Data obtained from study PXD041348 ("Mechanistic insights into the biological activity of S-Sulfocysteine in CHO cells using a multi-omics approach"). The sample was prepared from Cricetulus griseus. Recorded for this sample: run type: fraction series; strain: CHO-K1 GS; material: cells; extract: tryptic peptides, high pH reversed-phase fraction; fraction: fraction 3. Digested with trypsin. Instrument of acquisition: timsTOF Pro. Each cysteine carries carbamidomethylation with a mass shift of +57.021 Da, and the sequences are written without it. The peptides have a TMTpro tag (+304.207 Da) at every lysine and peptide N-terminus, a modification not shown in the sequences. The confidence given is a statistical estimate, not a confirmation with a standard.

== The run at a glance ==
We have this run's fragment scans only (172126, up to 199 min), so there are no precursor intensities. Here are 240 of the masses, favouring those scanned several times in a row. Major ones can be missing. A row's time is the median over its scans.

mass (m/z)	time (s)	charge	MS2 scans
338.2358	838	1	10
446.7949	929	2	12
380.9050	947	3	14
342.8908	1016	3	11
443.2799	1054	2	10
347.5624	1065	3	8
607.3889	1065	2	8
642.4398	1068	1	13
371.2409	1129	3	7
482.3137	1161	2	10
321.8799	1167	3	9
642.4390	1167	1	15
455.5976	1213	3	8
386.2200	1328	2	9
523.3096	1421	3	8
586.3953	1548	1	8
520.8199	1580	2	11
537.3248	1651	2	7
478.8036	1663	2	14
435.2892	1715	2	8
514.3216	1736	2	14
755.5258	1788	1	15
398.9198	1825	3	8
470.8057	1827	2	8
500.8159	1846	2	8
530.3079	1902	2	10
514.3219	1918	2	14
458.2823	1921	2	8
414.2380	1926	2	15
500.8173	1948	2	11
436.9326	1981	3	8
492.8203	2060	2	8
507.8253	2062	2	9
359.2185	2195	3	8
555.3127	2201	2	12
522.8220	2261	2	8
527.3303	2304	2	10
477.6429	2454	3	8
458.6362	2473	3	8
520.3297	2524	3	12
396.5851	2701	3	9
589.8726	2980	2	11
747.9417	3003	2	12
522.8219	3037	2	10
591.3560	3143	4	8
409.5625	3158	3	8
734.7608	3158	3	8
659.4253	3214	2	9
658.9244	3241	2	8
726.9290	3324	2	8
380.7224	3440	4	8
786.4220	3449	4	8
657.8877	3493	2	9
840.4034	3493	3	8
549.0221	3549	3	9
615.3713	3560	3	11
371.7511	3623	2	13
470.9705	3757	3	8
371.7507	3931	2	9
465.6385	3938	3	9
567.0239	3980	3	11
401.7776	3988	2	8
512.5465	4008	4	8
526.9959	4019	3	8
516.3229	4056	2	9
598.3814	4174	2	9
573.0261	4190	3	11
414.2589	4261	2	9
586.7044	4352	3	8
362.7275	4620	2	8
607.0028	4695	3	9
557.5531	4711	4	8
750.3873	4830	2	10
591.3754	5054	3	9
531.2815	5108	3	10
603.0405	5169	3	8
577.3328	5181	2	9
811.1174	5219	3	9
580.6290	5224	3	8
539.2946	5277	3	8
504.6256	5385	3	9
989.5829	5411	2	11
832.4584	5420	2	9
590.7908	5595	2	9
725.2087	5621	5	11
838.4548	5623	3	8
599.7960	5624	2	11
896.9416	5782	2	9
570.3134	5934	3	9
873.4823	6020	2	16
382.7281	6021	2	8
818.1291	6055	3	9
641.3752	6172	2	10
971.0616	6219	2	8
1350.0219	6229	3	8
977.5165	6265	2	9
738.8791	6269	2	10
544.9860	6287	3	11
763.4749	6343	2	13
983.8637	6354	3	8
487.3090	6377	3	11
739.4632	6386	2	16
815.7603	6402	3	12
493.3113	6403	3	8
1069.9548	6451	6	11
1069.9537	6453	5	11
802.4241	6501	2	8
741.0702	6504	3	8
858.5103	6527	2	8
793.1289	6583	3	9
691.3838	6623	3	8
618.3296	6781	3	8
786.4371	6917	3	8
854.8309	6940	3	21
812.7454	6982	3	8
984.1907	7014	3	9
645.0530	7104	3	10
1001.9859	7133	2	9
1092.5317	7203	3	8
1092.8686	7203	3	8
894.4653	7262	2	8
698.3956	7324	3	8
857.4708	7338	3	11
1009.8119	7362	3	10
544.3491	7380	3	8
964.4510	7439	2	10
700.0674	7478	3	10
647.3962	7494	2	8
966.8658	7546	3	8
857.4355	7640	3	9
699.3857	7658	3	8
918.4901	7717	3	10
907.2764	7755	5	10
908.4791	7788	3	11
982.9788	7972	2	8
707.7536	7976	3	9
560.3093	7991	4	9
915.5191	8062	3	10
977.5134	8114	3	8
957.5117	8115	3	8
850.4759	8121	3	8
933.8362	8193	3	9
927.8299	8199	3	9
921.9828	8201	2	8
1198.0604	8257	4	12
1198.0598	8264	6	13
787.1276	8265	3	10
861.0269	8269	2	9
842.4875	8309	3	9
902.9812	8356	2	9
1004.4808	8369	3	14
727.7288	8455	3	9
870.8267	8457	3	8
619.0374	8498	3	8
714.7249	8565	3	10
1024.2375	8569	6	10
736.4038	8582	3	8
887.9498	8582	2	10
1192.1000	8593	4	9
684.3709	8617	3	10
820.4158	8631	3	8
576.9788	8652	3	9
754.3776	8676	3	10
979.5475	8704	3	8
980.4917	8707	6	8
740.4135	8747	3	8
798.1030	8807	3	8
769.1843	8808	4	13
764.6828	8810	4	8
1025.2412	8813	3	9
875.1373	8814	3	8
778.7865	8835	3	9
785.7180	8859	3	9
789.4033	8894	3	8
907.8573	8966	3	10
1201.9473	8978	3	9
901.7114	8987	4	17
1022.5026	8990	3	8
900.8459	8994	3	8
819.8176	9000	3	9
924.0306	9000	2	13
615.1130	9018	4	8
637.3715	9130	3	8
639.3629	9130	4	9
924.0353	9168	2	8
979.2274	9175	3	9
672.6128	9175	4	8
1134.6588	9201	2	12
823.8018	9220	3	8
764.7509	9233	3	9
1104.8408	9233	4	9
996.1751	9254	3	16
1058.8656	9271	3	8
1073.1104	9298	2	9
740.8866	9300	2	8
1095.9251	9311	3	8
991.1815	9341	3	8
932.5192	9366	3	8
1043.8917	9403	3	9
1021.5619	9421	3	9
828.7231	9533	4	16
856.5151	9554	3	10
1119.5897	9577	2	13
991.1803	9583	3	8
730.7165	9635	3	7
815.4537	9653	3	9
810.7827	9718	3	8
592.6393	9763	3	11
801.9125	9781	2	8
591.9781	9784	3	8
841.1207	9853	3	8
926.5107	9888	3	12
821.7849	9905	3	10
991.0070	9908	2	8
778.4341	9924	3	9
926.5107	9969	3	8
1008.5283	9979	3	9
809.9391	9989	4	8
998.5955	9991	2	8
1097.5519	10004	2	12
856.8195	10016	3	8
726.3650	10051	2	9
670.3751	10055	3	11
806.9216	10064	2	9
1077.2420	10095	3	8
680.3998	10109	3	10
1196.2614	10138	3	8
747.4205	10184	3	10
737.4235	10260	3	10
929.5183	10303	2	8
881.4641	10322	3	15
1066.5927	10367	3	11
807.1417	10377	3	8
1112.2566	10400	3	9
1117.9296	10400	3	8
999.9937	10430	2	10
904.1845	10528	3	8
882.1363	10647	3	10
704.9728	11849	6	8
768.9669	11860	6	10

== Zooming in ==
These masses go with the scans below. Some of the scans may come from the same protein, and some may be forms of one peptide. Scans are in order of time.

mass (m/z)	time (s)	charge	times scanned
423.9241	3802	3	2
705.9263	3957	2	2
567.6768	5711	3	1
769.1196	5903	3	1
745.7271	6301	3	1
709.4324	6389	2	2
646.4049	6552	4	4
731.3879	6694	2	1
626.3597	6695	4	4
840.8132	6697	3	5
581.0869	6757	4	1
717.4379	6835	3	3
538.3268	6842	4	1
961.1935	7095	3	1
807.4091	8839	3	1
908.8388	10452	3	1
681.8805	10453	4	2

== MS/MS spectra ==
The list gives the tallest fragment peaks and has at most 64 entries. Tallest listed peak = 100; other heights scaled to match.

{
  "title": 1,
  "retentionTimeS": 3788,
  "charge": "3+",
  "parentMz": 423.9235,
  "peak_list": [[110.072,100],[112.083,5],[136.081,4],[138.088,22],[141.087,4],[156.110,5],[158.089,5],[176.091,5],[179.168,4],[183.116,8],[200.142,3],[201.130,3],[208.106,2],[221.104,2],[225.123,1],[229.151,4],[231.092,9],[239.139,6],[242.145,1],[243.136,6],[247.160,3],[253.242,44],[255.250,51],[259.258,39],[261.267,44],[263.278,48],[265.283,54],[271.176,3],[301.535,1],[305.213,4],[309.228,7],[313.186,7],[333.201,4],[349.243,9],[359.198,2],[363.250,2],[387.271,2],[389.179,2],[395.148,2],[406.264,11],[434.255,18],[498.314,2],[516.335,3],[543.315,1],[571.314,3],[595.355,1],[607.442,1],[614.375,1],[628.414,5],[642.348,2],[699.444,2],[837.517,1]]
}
Assignments:
  387.271 y3 +VLR
  628.414 y5 +LQ
  699.444 y6 +A
  434.255 b1 +E
  571.314 b2 +H
  642.348 b3 +A
  271.176 y2-NH3
  406.264 a1
  543.315 a2
  313.186 internal-ALQ
  110.072 imm H
  305.213 intact tag
Likeliest peptide: EHALQVLR (strong)
Source protein: Alpha-1,3-glucosyltransferase (Alg6, A0A8C2N4B2)

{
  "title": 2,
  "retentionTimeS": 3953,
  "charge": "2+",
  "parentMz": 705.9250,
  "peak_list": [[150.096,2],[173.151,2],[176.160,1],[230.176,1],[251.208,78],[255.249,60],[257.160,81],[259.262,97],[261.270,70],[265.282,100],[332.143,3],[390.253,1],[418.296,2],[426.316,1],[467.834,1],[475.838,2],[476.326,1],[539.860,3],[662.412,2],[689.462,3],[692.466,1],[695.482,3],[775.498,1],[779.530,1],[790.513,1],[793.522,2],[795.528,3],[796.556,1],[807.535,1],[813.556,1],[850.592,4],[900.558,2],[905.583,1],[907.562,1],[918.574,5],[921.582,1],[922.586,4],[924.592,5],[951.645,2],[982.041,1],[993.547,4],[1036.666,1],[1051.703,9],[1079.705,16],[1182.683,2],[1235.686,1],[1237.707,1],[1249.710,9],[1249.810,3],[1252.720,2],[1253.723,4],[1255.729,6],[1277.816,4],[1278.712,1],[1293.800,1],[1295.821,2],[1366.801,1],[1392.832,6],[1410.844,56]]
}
Assignments:
  332.143 y3 +PTD
  993.547 y6 +KTQ
  418.296 b1 +L
  850.592 b2 +K
  951.645 b3 +T
  1079.705 b4 +Q
  1277.816 b6 +PT
  1051.703 a4
  1249.810 a6
  1410.844 precursor
Likeliest peptide: LKTQPTD (very weak)
Source protein: Acyl-CoA-binding protein (Dbi, A0A8C2MBS2), if the peptide is right

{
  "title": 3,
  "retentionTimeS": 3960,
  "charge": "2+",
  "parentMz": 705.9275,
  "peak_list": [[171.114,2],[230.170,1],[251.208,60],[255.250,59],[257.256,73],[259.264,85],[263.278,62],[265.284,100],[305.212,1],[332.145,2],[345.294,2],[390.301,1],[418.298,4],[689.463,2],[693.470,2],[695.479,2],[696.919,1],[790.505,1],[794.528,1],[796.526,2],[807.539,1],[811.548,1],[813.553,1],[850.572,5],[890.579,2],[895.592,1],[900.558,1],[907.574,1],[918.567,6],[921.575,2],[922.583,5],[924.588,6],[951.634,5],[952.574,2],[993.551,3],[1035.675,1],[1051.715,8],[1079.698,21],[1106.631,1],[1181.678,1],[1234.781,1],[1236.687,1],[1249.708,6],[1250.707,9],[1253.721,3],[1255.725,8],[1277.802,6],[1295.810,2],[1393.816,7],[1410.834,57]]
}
Assignments:
  332.145 y3 +PTD
  993.551 y6 +KTQ
  418.298 b1 +L
  951.634 b3 +KT
  1079.698 b4 +Q
  1277.802 b6 +PT
  390.301 a1
  1051.715 a4
  696.919 precursor-H2O 2+
  1410.834 precursor
  305.212 intact tag
Likeliest peptide: LKTQPTD (weak)
Source protein: Acyl-CoA-binding protein (Dbi, A0A8C2MBS2), if the peptide is right

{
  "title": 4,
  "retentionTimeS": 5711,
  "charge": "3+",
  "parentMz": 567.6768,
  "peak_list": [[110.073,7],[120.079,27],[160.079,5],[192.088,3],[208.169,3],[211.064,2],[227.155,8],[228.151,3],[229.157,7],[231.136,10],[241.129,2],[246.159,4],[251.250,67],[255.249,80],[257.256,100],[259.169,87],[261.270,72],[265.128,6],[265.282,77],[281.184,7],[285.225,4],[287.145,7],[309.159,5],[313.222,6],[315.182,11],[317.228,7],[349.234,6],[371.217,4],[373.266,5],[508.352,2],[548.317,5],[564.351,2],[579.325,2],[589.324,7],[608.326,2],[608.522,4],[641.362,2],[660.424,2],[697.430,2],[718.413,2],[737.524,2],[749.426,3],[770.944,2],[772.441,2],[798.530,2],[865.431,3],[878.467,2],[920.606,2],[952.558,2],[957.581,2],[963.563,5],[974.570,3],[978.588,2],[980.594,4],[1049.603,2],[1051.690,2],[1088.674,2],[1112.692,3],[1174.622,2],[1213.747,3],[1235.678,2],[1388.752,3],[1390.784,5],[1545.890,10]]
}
Assignments:
  246.159 y2 +AR
  589.324 y5 +TLE
  865.431 y7 +FE
  737.524 b1 +K
  1112.692 b4 +VFE
  1213.747 b5 +T
  120.079 imm F
Likeliest peptide: KVFETLEAR (strong)
Source protein: Nuclear factor NF-kappa-B p105 subunit (H671_1g2191, A0A061IK11)

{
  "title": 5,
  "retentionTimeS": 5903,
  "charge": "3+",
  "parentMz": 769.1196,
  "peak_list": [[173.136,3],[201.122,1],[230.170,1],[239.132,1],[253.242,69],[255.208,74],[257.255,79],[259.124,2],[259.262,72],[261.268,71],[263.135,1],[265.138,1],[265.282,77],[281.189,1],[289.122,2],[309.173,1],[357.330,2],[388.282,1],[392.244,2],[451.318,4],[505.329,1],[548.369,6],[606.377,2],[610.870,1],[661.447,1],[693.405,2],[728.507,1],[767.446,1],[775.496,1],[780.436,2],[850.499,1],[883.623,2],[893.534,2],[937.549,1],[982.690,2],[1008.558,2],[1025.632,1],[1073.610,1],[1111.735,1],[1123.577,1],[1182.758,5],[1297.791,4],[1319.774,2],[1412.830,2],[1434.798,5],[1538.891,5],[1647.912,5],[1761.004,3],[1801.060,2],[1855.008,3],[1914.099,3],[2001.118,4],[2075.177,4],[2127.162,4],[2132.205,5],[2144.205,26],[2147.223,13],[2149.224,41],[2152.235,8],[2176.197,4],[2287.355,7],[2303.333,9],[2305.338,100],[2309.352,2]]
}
Assignments:
  451.318 y1 +K
  883.623 y2 +K
  982.690 y3 +V
  1111.735 y4 +E
  1182.758 y5 +A
  1297.791 y6 +D
  1412.830 y7 +D
  850.499 y10 2+ +SSL
  1914.099 y12 +LT
  392.244 b1 +S
  505.329 b2 +L
  606.377 b3 +T
  693.405 b4 +S
  780.436 b5 +S
  893.534 b6 +L
  1008.558 b7 +D
  1123.577 b8 +D
  1855.008 b12
  2305.338 precursor
Likeliest peptide: SLTSSLDDAEVKK (strong)
Source protein: Vesicle-associated membrane protein, associated protein B and C (Vapb, A0A3L7HJ29)

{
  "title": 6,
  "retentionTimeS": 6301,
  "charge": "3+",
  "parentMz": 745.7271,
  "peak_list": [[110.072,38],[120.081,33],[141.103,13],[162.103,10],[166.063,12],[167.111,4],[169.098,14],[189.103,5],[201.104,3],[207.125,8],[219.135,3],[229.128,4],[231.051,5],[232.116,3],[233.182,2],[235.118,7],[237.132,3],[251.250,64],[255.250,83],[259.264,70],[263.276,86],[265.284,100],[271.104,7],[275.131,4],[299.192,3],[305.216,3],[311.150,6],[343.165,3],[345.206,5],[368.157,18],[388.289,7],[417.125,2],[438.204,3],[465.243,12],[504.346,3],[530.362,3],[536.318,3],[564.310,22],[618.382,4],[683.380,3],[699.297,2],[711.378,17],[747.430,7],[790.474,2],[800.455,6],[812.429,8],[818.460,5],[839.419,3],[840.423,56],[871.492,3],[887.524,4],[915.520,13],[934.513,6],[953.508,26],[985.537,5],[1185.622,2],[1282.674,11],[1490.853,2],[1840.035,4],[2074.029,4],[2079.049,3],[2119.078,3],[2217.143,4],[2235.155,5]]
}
Assignments:
  271.104 y2 +HD
  368.157 y3 +P
  800.455 y4 +K
  871.492 y5 +A
  985.537 y6 +N
  1185.622 y8 +AE
  1282.674 y9 +P
  465.243 b1 +C
  564.310 b2 +V
  711.378 b3 +F
  840.423 b4 +E
  953.508 b5 +L
  934.513 b11 2+
  536.318 a2
  683.380 a3
  812.429 a4
  2235.155 precursor
  747.430 internal-ENAK
  915.520 internal-PAENAK
  110.072 imm H
  120.081 imm F
  305.216 intact tag
Likeliest peptide: CVFELPAENAKPHD (very strong)
Source protein: Vesicle-associated membrane protein, associated protein B and C (Vapb, A0A3L7HJ29)

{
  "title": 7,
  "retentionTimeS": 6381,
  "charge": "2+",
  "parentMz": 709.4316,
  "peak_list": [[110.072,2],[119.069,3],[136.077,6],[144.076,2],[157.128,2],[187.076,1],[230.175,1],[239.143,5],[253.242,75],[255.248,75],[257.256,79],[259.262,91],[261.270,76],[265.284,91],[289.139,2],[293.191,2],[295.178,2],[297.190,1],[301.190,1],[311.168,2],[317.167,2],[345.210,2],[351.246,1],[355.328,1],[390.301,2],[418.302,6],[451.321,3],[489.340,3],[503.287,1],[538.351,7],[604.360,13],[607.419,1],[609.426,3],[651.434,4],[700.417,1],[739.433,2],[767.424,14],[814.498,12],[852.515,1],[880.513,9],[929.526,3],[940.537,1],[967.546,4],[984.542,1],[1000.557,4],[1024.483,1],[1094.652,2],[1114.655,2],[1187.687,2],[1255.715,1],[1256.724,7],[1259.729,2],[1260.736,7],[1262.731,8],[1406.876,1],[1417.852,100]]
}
Assignments:
  451.321 y1 +K
  538.351 y2 +S
  651.434 y3 +I
  814.498 y4 +Y
  929.526 y5 +D
  1000.557 y6 +A
  418.302 b1 +L
  489.340 b2 +A
  604.360 b3 +D
  767.424 b4 +Y
  880.513 b5 +I
  967.546 b6 +S
  390.301 a1
  739.433 a4
  852.515 a5
  700.417 precursor-H2O 2+
  1417.852 precursor
  136.077 imm Y
Likeliest peptide: LADYISK (strong)
Source protein: PRA1 family protein (Arl6ip5, G3GS61)

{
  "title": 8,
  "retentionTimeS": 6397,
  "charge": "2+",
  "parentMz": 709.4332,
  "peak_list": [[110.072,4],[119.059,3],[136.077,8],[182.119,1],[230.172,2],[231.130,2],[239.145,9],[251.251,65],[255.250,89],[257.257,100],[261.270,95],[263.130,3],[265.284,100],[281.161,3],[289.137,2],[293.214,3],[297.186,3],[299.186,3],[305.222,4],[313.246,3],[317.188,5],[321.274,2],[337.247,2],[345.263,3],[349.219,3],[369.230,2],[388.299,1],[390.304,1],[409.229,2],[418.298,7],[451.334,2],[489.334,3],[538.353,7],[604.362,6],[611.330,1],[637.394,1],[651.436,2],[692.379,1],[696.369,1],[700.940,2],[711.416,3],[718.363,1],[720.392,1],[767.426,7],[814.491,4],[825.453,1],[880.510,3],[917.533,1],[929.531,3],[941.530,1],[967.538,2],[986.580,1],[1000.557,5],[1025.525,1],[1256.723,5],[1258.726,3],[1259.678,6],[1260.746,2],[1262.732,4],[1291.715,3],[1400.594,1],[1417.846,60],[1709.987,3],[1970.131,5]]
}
Same precursor as scan 7 and at about the same time. Shared peaks include that scan's b4, b5, b6, y2, y3, y4, y5 and y6.
Assignments:
  538.353 y2 +SK
  651.436 y3 +I
  814.491 y4 +Y
  929.531 y5 +D
  1000.557 y6 +A
  418.298 b1 +L
  489.334 b2 +A
  604.362 b3 +D
  767.426 b4 +Y
  880.510 b5 +I
  967.538 b6 +S
  390.304 a1
  1417.846 precursor
  136.077 imm Y
Likeliest peptide: LADYISK (strong)
Source protein: PRA1 family protein (Arl6ip5, G3GS61)

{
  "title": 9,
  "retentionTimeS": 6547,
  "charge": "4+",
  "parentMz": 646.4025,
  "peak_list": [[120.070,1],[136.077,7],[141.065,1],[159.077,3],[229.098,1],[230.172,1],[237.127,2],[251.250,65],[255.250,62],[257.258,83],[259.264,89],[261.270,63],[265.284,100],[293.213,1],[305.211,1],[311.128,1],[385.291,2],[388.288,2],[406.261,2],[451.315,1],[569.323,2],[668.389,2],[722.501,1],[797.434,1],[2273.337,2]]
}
Assignments:
  451.315 y1 +K
  406.261 b1 +T
  569.323 b2 +Y
  668.389 b3 +V
  797.434 b4 +E
  136.077 imm Y
  305.211 intact tag
Likeliest peptide: TYVEKVEELKK (strong)
Source protein: Acyl-CoA-binding protein (Dbi, A0A8C2MBS2)

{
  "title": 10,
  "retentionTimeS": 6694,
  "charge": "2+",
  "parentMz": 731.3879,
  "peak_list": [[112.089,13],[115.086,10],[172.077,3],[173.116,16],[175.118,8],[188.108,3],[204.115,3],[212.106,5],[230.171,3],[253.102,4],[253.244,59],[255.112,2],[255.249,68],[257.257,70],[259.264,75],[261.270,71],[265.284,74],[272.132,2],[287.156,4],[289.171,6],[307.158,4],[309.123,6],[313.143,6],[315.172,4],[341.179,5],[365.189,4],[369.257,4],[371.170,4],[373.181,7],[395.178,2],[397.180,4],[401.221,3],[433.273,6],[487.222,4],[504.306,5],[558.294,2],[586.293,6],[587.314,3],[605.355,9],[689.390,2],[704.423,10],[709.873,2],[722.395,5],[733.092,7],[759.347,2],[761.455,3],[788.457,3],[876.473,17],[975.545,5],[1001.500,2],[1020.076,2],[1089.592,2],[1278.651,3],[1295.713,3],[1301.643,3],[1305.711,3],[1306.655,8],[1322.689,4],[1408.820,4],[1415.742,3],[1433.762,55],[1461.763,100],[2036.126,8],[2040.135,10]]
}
Assignments:
  175.118 y1 +R
  272.132 y2 +D[-18.0106]
  373.181 y3 +T
  487.222 y4 +N
  586.293 y5 +V
  433.273 b1 +Q
  504.306 b2 +A
  605.355 b3 +T
  704.423 b4 +V
  761.455 b5 +G
  876.473 b6 +D
  975.545 b7 +V
  1089.592 b8 +N
  255.112 y2-NH3
  1461.763 precursor
Likeliest peptide: QATVGDVNTD[-18.0106]R (very weak)
Source protein: Acyl-CoA-binding protein (Dbi, A0A8C2MBS2), if the peptide is right

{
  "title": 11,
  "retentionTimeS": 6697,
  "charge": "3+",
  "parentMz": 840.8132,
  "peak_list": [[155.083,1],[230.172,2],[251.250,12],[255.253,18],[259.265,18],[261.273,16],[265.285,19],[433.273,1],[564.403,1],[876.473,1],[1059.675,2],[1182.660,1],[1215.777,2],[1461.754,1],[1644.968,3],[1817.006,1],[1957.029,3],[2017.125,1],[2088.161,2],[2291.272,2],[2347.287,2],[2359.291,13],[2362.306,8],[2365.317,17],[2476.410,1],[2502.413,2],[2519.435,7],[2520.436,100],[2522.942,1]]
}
Assignments:
  564.403 y2 +LK
  1059.675 y7
  1215.777 y8 +R
  1644.968 y12
  1817.006 y14 +GD
  2017.125 y16 +TV
  2088.161 y17 +A
  433.273 b1 +Q
  876.473 b6
  1461.754 b11
  1957.029 b16
  2520.436 precursor
Likeliest peptide: QATVGDVNTDRPGLLDLK (strong)
Source protein: Acyl-CoA-binding protein (Dbi, A0A8C2MBS2)

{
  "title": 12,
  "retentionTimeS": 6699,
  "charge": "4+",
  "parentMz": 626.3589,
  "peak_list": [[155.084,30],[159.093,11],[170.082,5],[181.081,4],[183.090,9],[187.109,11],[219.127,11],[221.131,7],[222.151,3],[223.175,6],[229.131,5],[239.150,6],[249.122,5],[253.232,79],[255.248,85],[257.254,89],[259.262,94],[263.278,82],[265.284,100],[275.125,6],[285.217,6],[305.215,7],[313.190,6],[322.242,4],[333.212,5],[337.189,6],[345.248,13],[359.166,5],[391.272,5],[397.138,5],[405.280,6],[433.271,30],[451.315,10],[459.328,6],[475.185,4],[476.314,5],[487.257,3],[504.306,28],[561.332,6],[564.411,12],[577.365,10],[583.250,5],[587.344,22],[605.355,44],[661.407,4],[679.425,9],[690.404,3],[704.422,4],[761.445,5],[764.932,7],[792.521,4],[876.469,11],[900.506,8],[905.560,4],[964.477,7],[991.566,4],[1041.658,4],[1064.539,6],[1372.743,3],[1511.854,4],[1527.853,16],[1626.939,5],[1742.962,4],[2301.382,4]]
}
Relative to scan 11, this peptide measures about 18.01 Da lighter. Recurring here: that scan's b1 and b6. Moved by the same mass: that scan's y12 to 1626.939.
Assignments:
  451.315 y1 +K
  679.425 y3 +DL
  792.521 y4 +L
  1527.853 y11
  1626.939 y12 +V
  433.271 b1 +Q
  504.306 b2 +A
  605.355 b3 +T
  704.422 b4 +V
  761.445 b5 +G
  876.469 b6 +D
  661.407 y3-H2O
  1041.658 y7-H2O
  587.344 b3-H2O
  405.280 a1
  476.314 a2
  577.365 a3
  305.215 intact tag
Likeliest peptide: QATVGDVNT[-18.0106]DRPGLLDLK (weak); or QATVGDVNTD[-18.0106]RPGLLDLK (very weak)
Localization is not certain.
Source protein: Acyl-CoA-binding protein (Dbi, A0A8C2MBS2), if the peptide is right

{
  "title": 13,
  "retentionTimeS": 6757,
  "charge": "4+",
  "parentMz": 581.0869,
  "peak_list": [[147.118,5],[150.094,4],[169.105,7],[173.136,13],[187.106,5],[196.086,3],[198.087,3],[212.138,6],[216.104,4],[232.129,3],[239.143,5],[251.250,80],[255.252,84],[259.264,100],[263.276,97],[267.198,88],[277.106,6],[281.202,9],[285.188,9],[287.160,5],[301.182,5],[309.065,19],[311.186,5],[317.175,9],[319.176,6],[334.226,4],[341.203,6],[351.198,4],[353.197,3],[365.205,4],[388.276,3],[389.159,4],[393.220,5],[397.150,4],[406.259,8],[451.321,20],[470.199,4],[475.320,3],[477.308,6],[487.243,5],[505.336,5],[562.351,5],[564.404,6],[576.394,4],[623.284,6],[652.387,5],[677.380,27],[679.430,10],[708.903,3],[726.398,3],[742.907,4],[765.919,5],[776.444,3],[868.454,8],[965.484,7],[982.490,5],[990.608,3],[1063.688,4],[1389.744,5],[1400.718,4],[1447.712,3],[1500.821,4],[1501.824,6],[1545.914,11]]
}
Assignments:
  451.321 y1 +K
  564.404 y2 +L
  679.430 y3 +D
  1545.914 y11
  406.259 b1 +T
  505.336 b2 +V
  562.351 b3 +G
  677.380 b4 +D
  776.444 b5 +V
Likeliest peptide: TVGDVNTDRPGLLDLK (strong)
Source protein: Acyl-CoA-binding protein (Dbi, A0A8C2MBS2)

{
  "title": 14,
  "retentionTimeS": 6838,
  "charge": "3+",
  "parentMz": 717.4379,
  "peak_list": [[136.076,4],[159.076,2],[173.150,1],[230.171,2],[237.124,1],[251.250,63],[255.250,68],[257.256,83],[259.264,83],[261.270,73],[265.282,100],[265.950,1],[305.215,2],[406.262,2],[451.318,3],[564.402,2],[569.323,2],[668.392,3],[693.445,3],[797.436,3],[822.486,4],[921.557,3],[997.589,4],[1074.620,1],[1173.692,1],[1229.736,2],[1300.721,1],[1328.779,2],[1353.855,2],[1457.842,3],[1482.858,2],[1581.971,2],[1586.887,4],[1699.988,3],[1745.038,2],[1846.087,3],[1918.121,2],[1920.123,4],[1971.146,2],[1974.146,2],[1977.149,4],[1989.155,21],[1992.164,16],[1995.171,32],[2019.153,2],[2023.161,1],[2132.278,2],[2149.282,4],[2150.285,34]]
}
Relative to scan 9, this peptide measures about 432.29 Da lighter. Shared peaks include scan 9's b1, b2, b3, b4 and y1.
Assignments:
  451.318 y1 +K
  564.402 y2 +L
  693.445 y3 +E
  822.486 y4 +E
  921.557 y5 +V
  1353.855 y6 +K
  1581.971 y8 +VE
  1745.038 y9 +Y
  406.262 b1 +T
  569.323 b2 +Y
  668.392 b3 +V
  797.436 b4 +E
  1229.736 b5 +K
  1457.842 b7 +VE
  1586.887 b8 +E
  1699.988 b9 +L
  2150.285 precursor
  136.076 imm Y
  305.215 intact tag
Likeliest peptide: TYVEKVEELK (strong)
Source protein: Acyl-CoA-binding protein (Dbi, A0A8C2MBS2)

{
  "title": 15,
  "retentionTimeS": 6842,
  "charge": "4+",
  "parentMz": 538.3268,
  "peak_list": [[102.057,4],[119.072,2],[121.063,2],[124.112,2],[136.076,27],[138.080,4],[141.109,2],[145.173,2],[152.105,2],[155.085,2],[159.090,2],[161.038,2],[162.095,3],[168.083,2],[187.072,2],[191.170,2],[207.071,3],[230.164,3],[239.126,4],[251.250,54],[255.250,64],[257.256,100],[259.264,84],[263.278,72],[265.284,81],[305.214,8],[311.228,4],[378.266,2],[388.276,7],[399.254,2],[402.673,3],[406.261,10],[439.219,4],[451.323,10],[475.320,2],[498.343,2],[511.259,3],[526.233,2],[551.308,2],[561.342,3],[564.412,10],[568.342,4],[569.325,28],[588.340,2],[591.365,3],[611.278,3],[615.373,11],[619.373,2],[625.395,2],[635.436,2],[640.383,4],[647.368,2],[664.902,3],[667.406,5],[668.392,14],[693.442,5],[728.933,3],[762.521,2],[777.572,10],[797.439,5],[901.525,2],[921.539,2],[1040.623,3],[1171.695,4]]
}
The same neutral mass as scan 14, in a different charge state and at about the same time. The peaks in common include scan 14's b1, b2, b3, b4, y1, y2 and y3.
Assignments:
  451.323 y1 +K
  564.412 y2 +L
  693.442 y3 +E
  406.261 b1 +T
  569.325 b2 +Y
  668.392 b3 +V
  797.439 b4 +E
  615.373 b5 2+ +K
  664.902 b6 2+ +V
  551.308 b2-H2O
  378.266 a1
  136.076 imm Y
  305.214 intact tag
Likeliest peptide: TYVEKVEELK (very strong)
Source protein: Acyl-CoA-binding protein (Dbi, A0A8C2MBS2)

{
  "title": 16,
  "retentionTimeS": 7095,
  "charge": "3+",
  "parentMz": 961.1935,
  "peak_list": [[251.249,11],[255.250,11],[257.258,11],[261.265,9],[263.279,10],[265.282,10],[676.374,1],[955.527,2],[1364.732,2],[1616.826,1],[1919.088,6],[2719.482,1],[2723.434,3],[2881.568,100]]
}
Assignments:
  676.374 y10 2+
  955.527 precursor-NH3 3+
  2881.568 precursor
Likeliest peptide: ALQSNSPMAALAATGKEEGLSAR (weak)
Source protein: Vesicle-associated membrane protein, associated protein B and C (Vapb, A0A3L7HJ29), if the peptide is right

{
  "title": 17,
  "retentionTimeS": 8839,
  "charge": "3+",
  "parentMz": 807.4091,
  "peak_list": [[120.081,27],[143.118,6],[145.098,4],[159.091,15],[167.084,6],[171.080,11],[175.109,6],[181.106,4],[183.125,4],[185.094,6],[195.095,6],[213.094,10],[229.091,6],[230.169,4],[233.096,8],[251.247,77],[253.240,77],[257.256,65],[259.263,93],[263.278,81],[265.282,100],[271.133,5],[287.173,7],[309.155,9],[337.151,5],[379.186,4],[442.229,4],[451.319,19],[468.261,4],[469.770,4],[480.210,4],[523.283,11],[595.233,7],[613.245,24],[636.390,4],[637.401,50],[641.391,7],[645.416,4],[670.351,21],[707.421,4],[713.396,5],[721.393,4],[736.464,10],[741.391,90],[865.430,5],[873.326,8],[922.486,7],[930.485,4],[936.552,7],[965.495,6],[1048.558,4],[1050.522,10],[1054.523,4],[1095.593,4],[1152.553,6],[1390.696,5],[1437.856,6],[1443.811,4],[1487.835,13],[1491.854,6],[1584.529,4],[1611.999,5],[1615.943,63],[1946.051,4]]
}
Assignments:
  451.319 y1 +K
  637.401 y2 +W
  736.464 y3 +V
  936.552 y5 +EA
  523.283 b2 +SM
  670.351 b3 +F
  741.391 b4 +A
  1050.522 b7 +PPD
  713.396 a4
  613.245 internal-PPDTSD
  120.081 imm F
  159.091 imm W
Likeliest peptide: SMFAPPDTSDMEAVWK (very strong)
Source protein: Vesicle-associated membrane protein, associated protein B and C (Vapb, A0A3L7HJ29)

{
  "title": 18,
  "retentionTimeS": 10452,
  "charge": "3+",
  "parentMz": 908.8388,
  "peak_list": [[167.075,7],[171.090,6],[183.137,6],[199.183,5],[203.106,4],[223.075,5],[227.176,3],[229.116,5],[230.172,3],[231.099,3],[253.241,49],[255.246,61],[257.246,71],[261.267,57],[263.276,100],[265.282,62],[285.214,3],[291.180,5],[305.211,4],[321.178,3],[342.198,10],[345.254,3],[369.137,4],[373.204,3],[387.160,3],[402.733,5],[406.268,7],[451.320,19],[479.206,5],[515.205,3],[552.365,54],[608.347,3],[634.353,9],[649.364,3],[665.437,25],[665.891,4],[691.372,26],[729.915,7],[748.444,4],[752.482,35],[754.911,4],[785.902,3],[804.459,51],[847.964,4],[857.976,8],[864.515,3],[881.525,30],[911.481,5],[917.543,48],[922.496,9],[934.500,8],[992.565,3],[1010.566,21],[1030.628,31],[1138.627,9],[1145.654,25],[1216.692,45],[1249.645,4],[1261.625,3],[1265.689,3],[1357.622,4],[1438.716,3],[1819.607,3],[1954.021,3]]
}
Assignments:
  451.320 y1 +K
  552.365 y2 +T
  752.482 y4 +SI
  881.525 y5 +E
  1010.566 y6 +E
  1138.627 y7 +Q
  754.911 y10 2+ +LEQ
  634.353 b3 +TPM
  691.372 b4 +G
  804.459 b5 +I
  917.543 b6 +I
  1030.628 b7 +L
  1145.654 b8 +D
  1216.692 b9 +A
  992.565 y6-H2O
  227.176 internal-II
  229.116 internal-LD
  515.205 internal-EQQE
Likeliest peptide: TPMGIILDALEQQEESITK (very strong)
Source protein: PRA1 family protein (Arl6ip5, G3GS61)

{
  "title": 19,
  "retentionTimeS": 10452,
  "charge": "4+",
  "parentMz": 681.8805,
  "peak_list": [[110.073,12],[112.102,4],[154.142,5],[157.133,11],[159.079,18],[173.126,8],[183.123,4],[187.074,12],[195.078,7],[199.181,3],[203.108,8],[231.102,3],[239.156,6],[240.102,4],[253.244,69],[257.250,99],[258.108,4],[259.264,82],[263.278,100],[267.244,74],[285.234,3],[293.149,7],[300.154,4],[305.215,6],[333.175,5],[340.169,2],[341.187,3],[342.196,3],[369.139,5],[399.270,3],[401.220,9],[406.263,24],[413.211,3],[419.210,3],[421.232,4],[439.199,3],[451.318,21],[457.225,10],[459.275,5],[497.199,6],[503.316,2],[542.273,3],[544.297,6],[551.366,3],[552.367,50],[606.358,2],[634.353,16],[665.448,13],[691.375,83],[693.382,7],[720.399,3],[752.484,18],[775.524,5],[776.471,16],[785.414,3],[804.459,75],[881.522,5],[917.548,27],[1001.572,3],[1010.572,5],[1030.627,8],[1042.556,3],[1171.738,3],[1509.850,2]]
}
The same neutral mass as scan 18, at another charge and at about the same time. Shared peaks include scan 18's b5, b6, b7, y1, y2, y4, y5 and y6.
Assignments:
  451.318 y1 +K
  552.367 y2 +T
  665.448 y3 +I
  752.484 y4 +S
  881.522 y5 +E
  1010.572 y6 +E
  406.263 b1 +T
  503.316 b2 +P
  634.353 b3 +M
  691.375 b4 +G
  804.459 b5 +I
  917.548 b6 +I
  1030.627 b7 +L
  606.358 a3
  300.154 internal-LDA
  305.215 intact tag
Likeliest peptide: TPMGIILDALEQQEESITK (very strong)
Source protein: PRA1 family protein (Arl6ip5, G3GS61)

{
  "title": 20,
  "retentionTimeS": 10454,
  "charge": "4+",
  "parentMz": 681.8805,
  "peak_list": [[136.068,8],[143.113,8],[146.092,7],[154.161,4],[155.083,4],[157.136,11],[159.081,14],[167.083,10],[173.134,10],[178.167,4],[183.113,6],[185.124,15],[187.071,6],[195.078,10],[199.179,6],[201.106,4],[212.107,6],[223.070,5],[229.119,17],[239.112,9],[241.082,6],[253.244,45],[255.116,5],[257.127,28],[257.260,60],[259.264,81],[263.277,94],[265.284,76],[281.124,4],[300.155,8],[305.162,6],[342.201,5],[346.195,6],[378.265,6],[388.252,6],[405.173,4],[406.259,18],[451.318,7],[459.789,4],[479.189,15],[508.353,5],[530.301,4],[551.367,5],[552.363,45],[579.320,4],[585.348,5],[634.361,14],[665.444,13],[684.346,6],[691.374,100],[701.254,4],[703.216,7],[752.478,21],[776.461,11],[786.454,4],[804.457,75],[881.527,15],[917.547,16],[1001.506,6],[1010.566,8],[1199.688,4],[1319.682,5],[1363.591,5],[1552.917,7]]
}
The same precursor as scan 19 and at about the same time. Recurring here: that scan's b5, b6, y1, y2, y3, y4, y5 and y6.
Assignments:
  451.318 y1 +K
  552.363 y2 +T
  665.444 y3 +I
  752.478 y4 +S
  881.527 y5 +E
  1010.566 y6 +E
  406.259 b1 +T
  634.361 b3 +PM
  691.374 b4 +G
  804.457 b5 +I
  917.547 b6 +I
  786.454 b5-H2O
  378.265 a1
  776.461 a5
  300.155 internal-LDA
  342.201 internal-ILD
Likeliest peptide: TPMGIILDALEQQEESITK (very strong)
Source protein: PRA1 family protein (Arl6ip5, G3GS61)

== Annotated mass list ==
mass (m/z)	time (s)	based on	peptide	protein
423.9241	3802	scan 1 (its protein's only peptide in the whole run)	EHALQVLR	Alg6 (rests on one peptide)
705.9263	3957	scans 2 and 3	LKTQPTD (only a guess)	Dbi, if the peptide is right
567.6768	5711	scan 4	KVFETLEAR	Nuclear factor NF-kappa-B p105 subunit (A0A061IK11)
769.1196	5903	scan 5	SLTSSLDDAEVKK	Vapb
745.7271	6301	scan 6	CVFELPAENAKPHD	Vapb
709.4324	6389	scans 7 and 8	LADYISK	Arl6ip5
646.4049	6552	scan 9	TYVEKVEELKK	Dbi
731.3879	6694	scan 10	QATVGDVNTD[-18.0106]R (only a guess)	Dbi, if the peptide is right
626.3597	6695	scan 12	QATVGDVNT[-18.0106]DRPGLLDLK (uncertain)	Dbi, if the peptide is right
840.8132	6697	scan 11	QATVGDVNTDRPGLLDLK	Dbi
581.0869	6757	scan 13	TVGDVNTDRPGLLDLK	Dbi
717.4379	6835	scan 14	TYVEKVEELK	Dbi
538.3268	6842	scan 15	TYVEKVEELK	Dbi
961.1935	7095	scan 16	ALQSNSPMAALAATGKEEGLSAR (uncertain)	Vapb, if the peptide is right
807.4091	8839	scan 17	SMFAPPDTSDMEAVWK	Vapb
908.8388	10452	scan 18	TPMGIILDALEQQEESITK	Arl6ip5
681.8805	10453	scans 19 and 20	TPMGIILDALEQQEESITK	Arl6ip5

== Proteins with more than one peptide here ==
- Scans 5, 6 and 17: 3 peptides of Vesicle-associated membrane protein, associated protein B and C (Vapb, A0A3L7HJ29). These scans cover residues 92-107, 121-134 and 156-168 of its 243 residues. Scan 16 may belong here too.
- Scans 7, 8, 18, 19 and 20: 2 peptides of PRA1 family protein (Arl6ip5, G3GS61). These scans cover residues 160-185 of its 188 residues.
- Scans 9, 11, 13, 14 and 15: 4 peptides of Acyl-CoA-binding protein (Dbi, A0A8C2MBS2). These scans cover residues 81-98 and 120-130 of its 134 residues. Scans 2, 3, 10 and 12 may belong here too.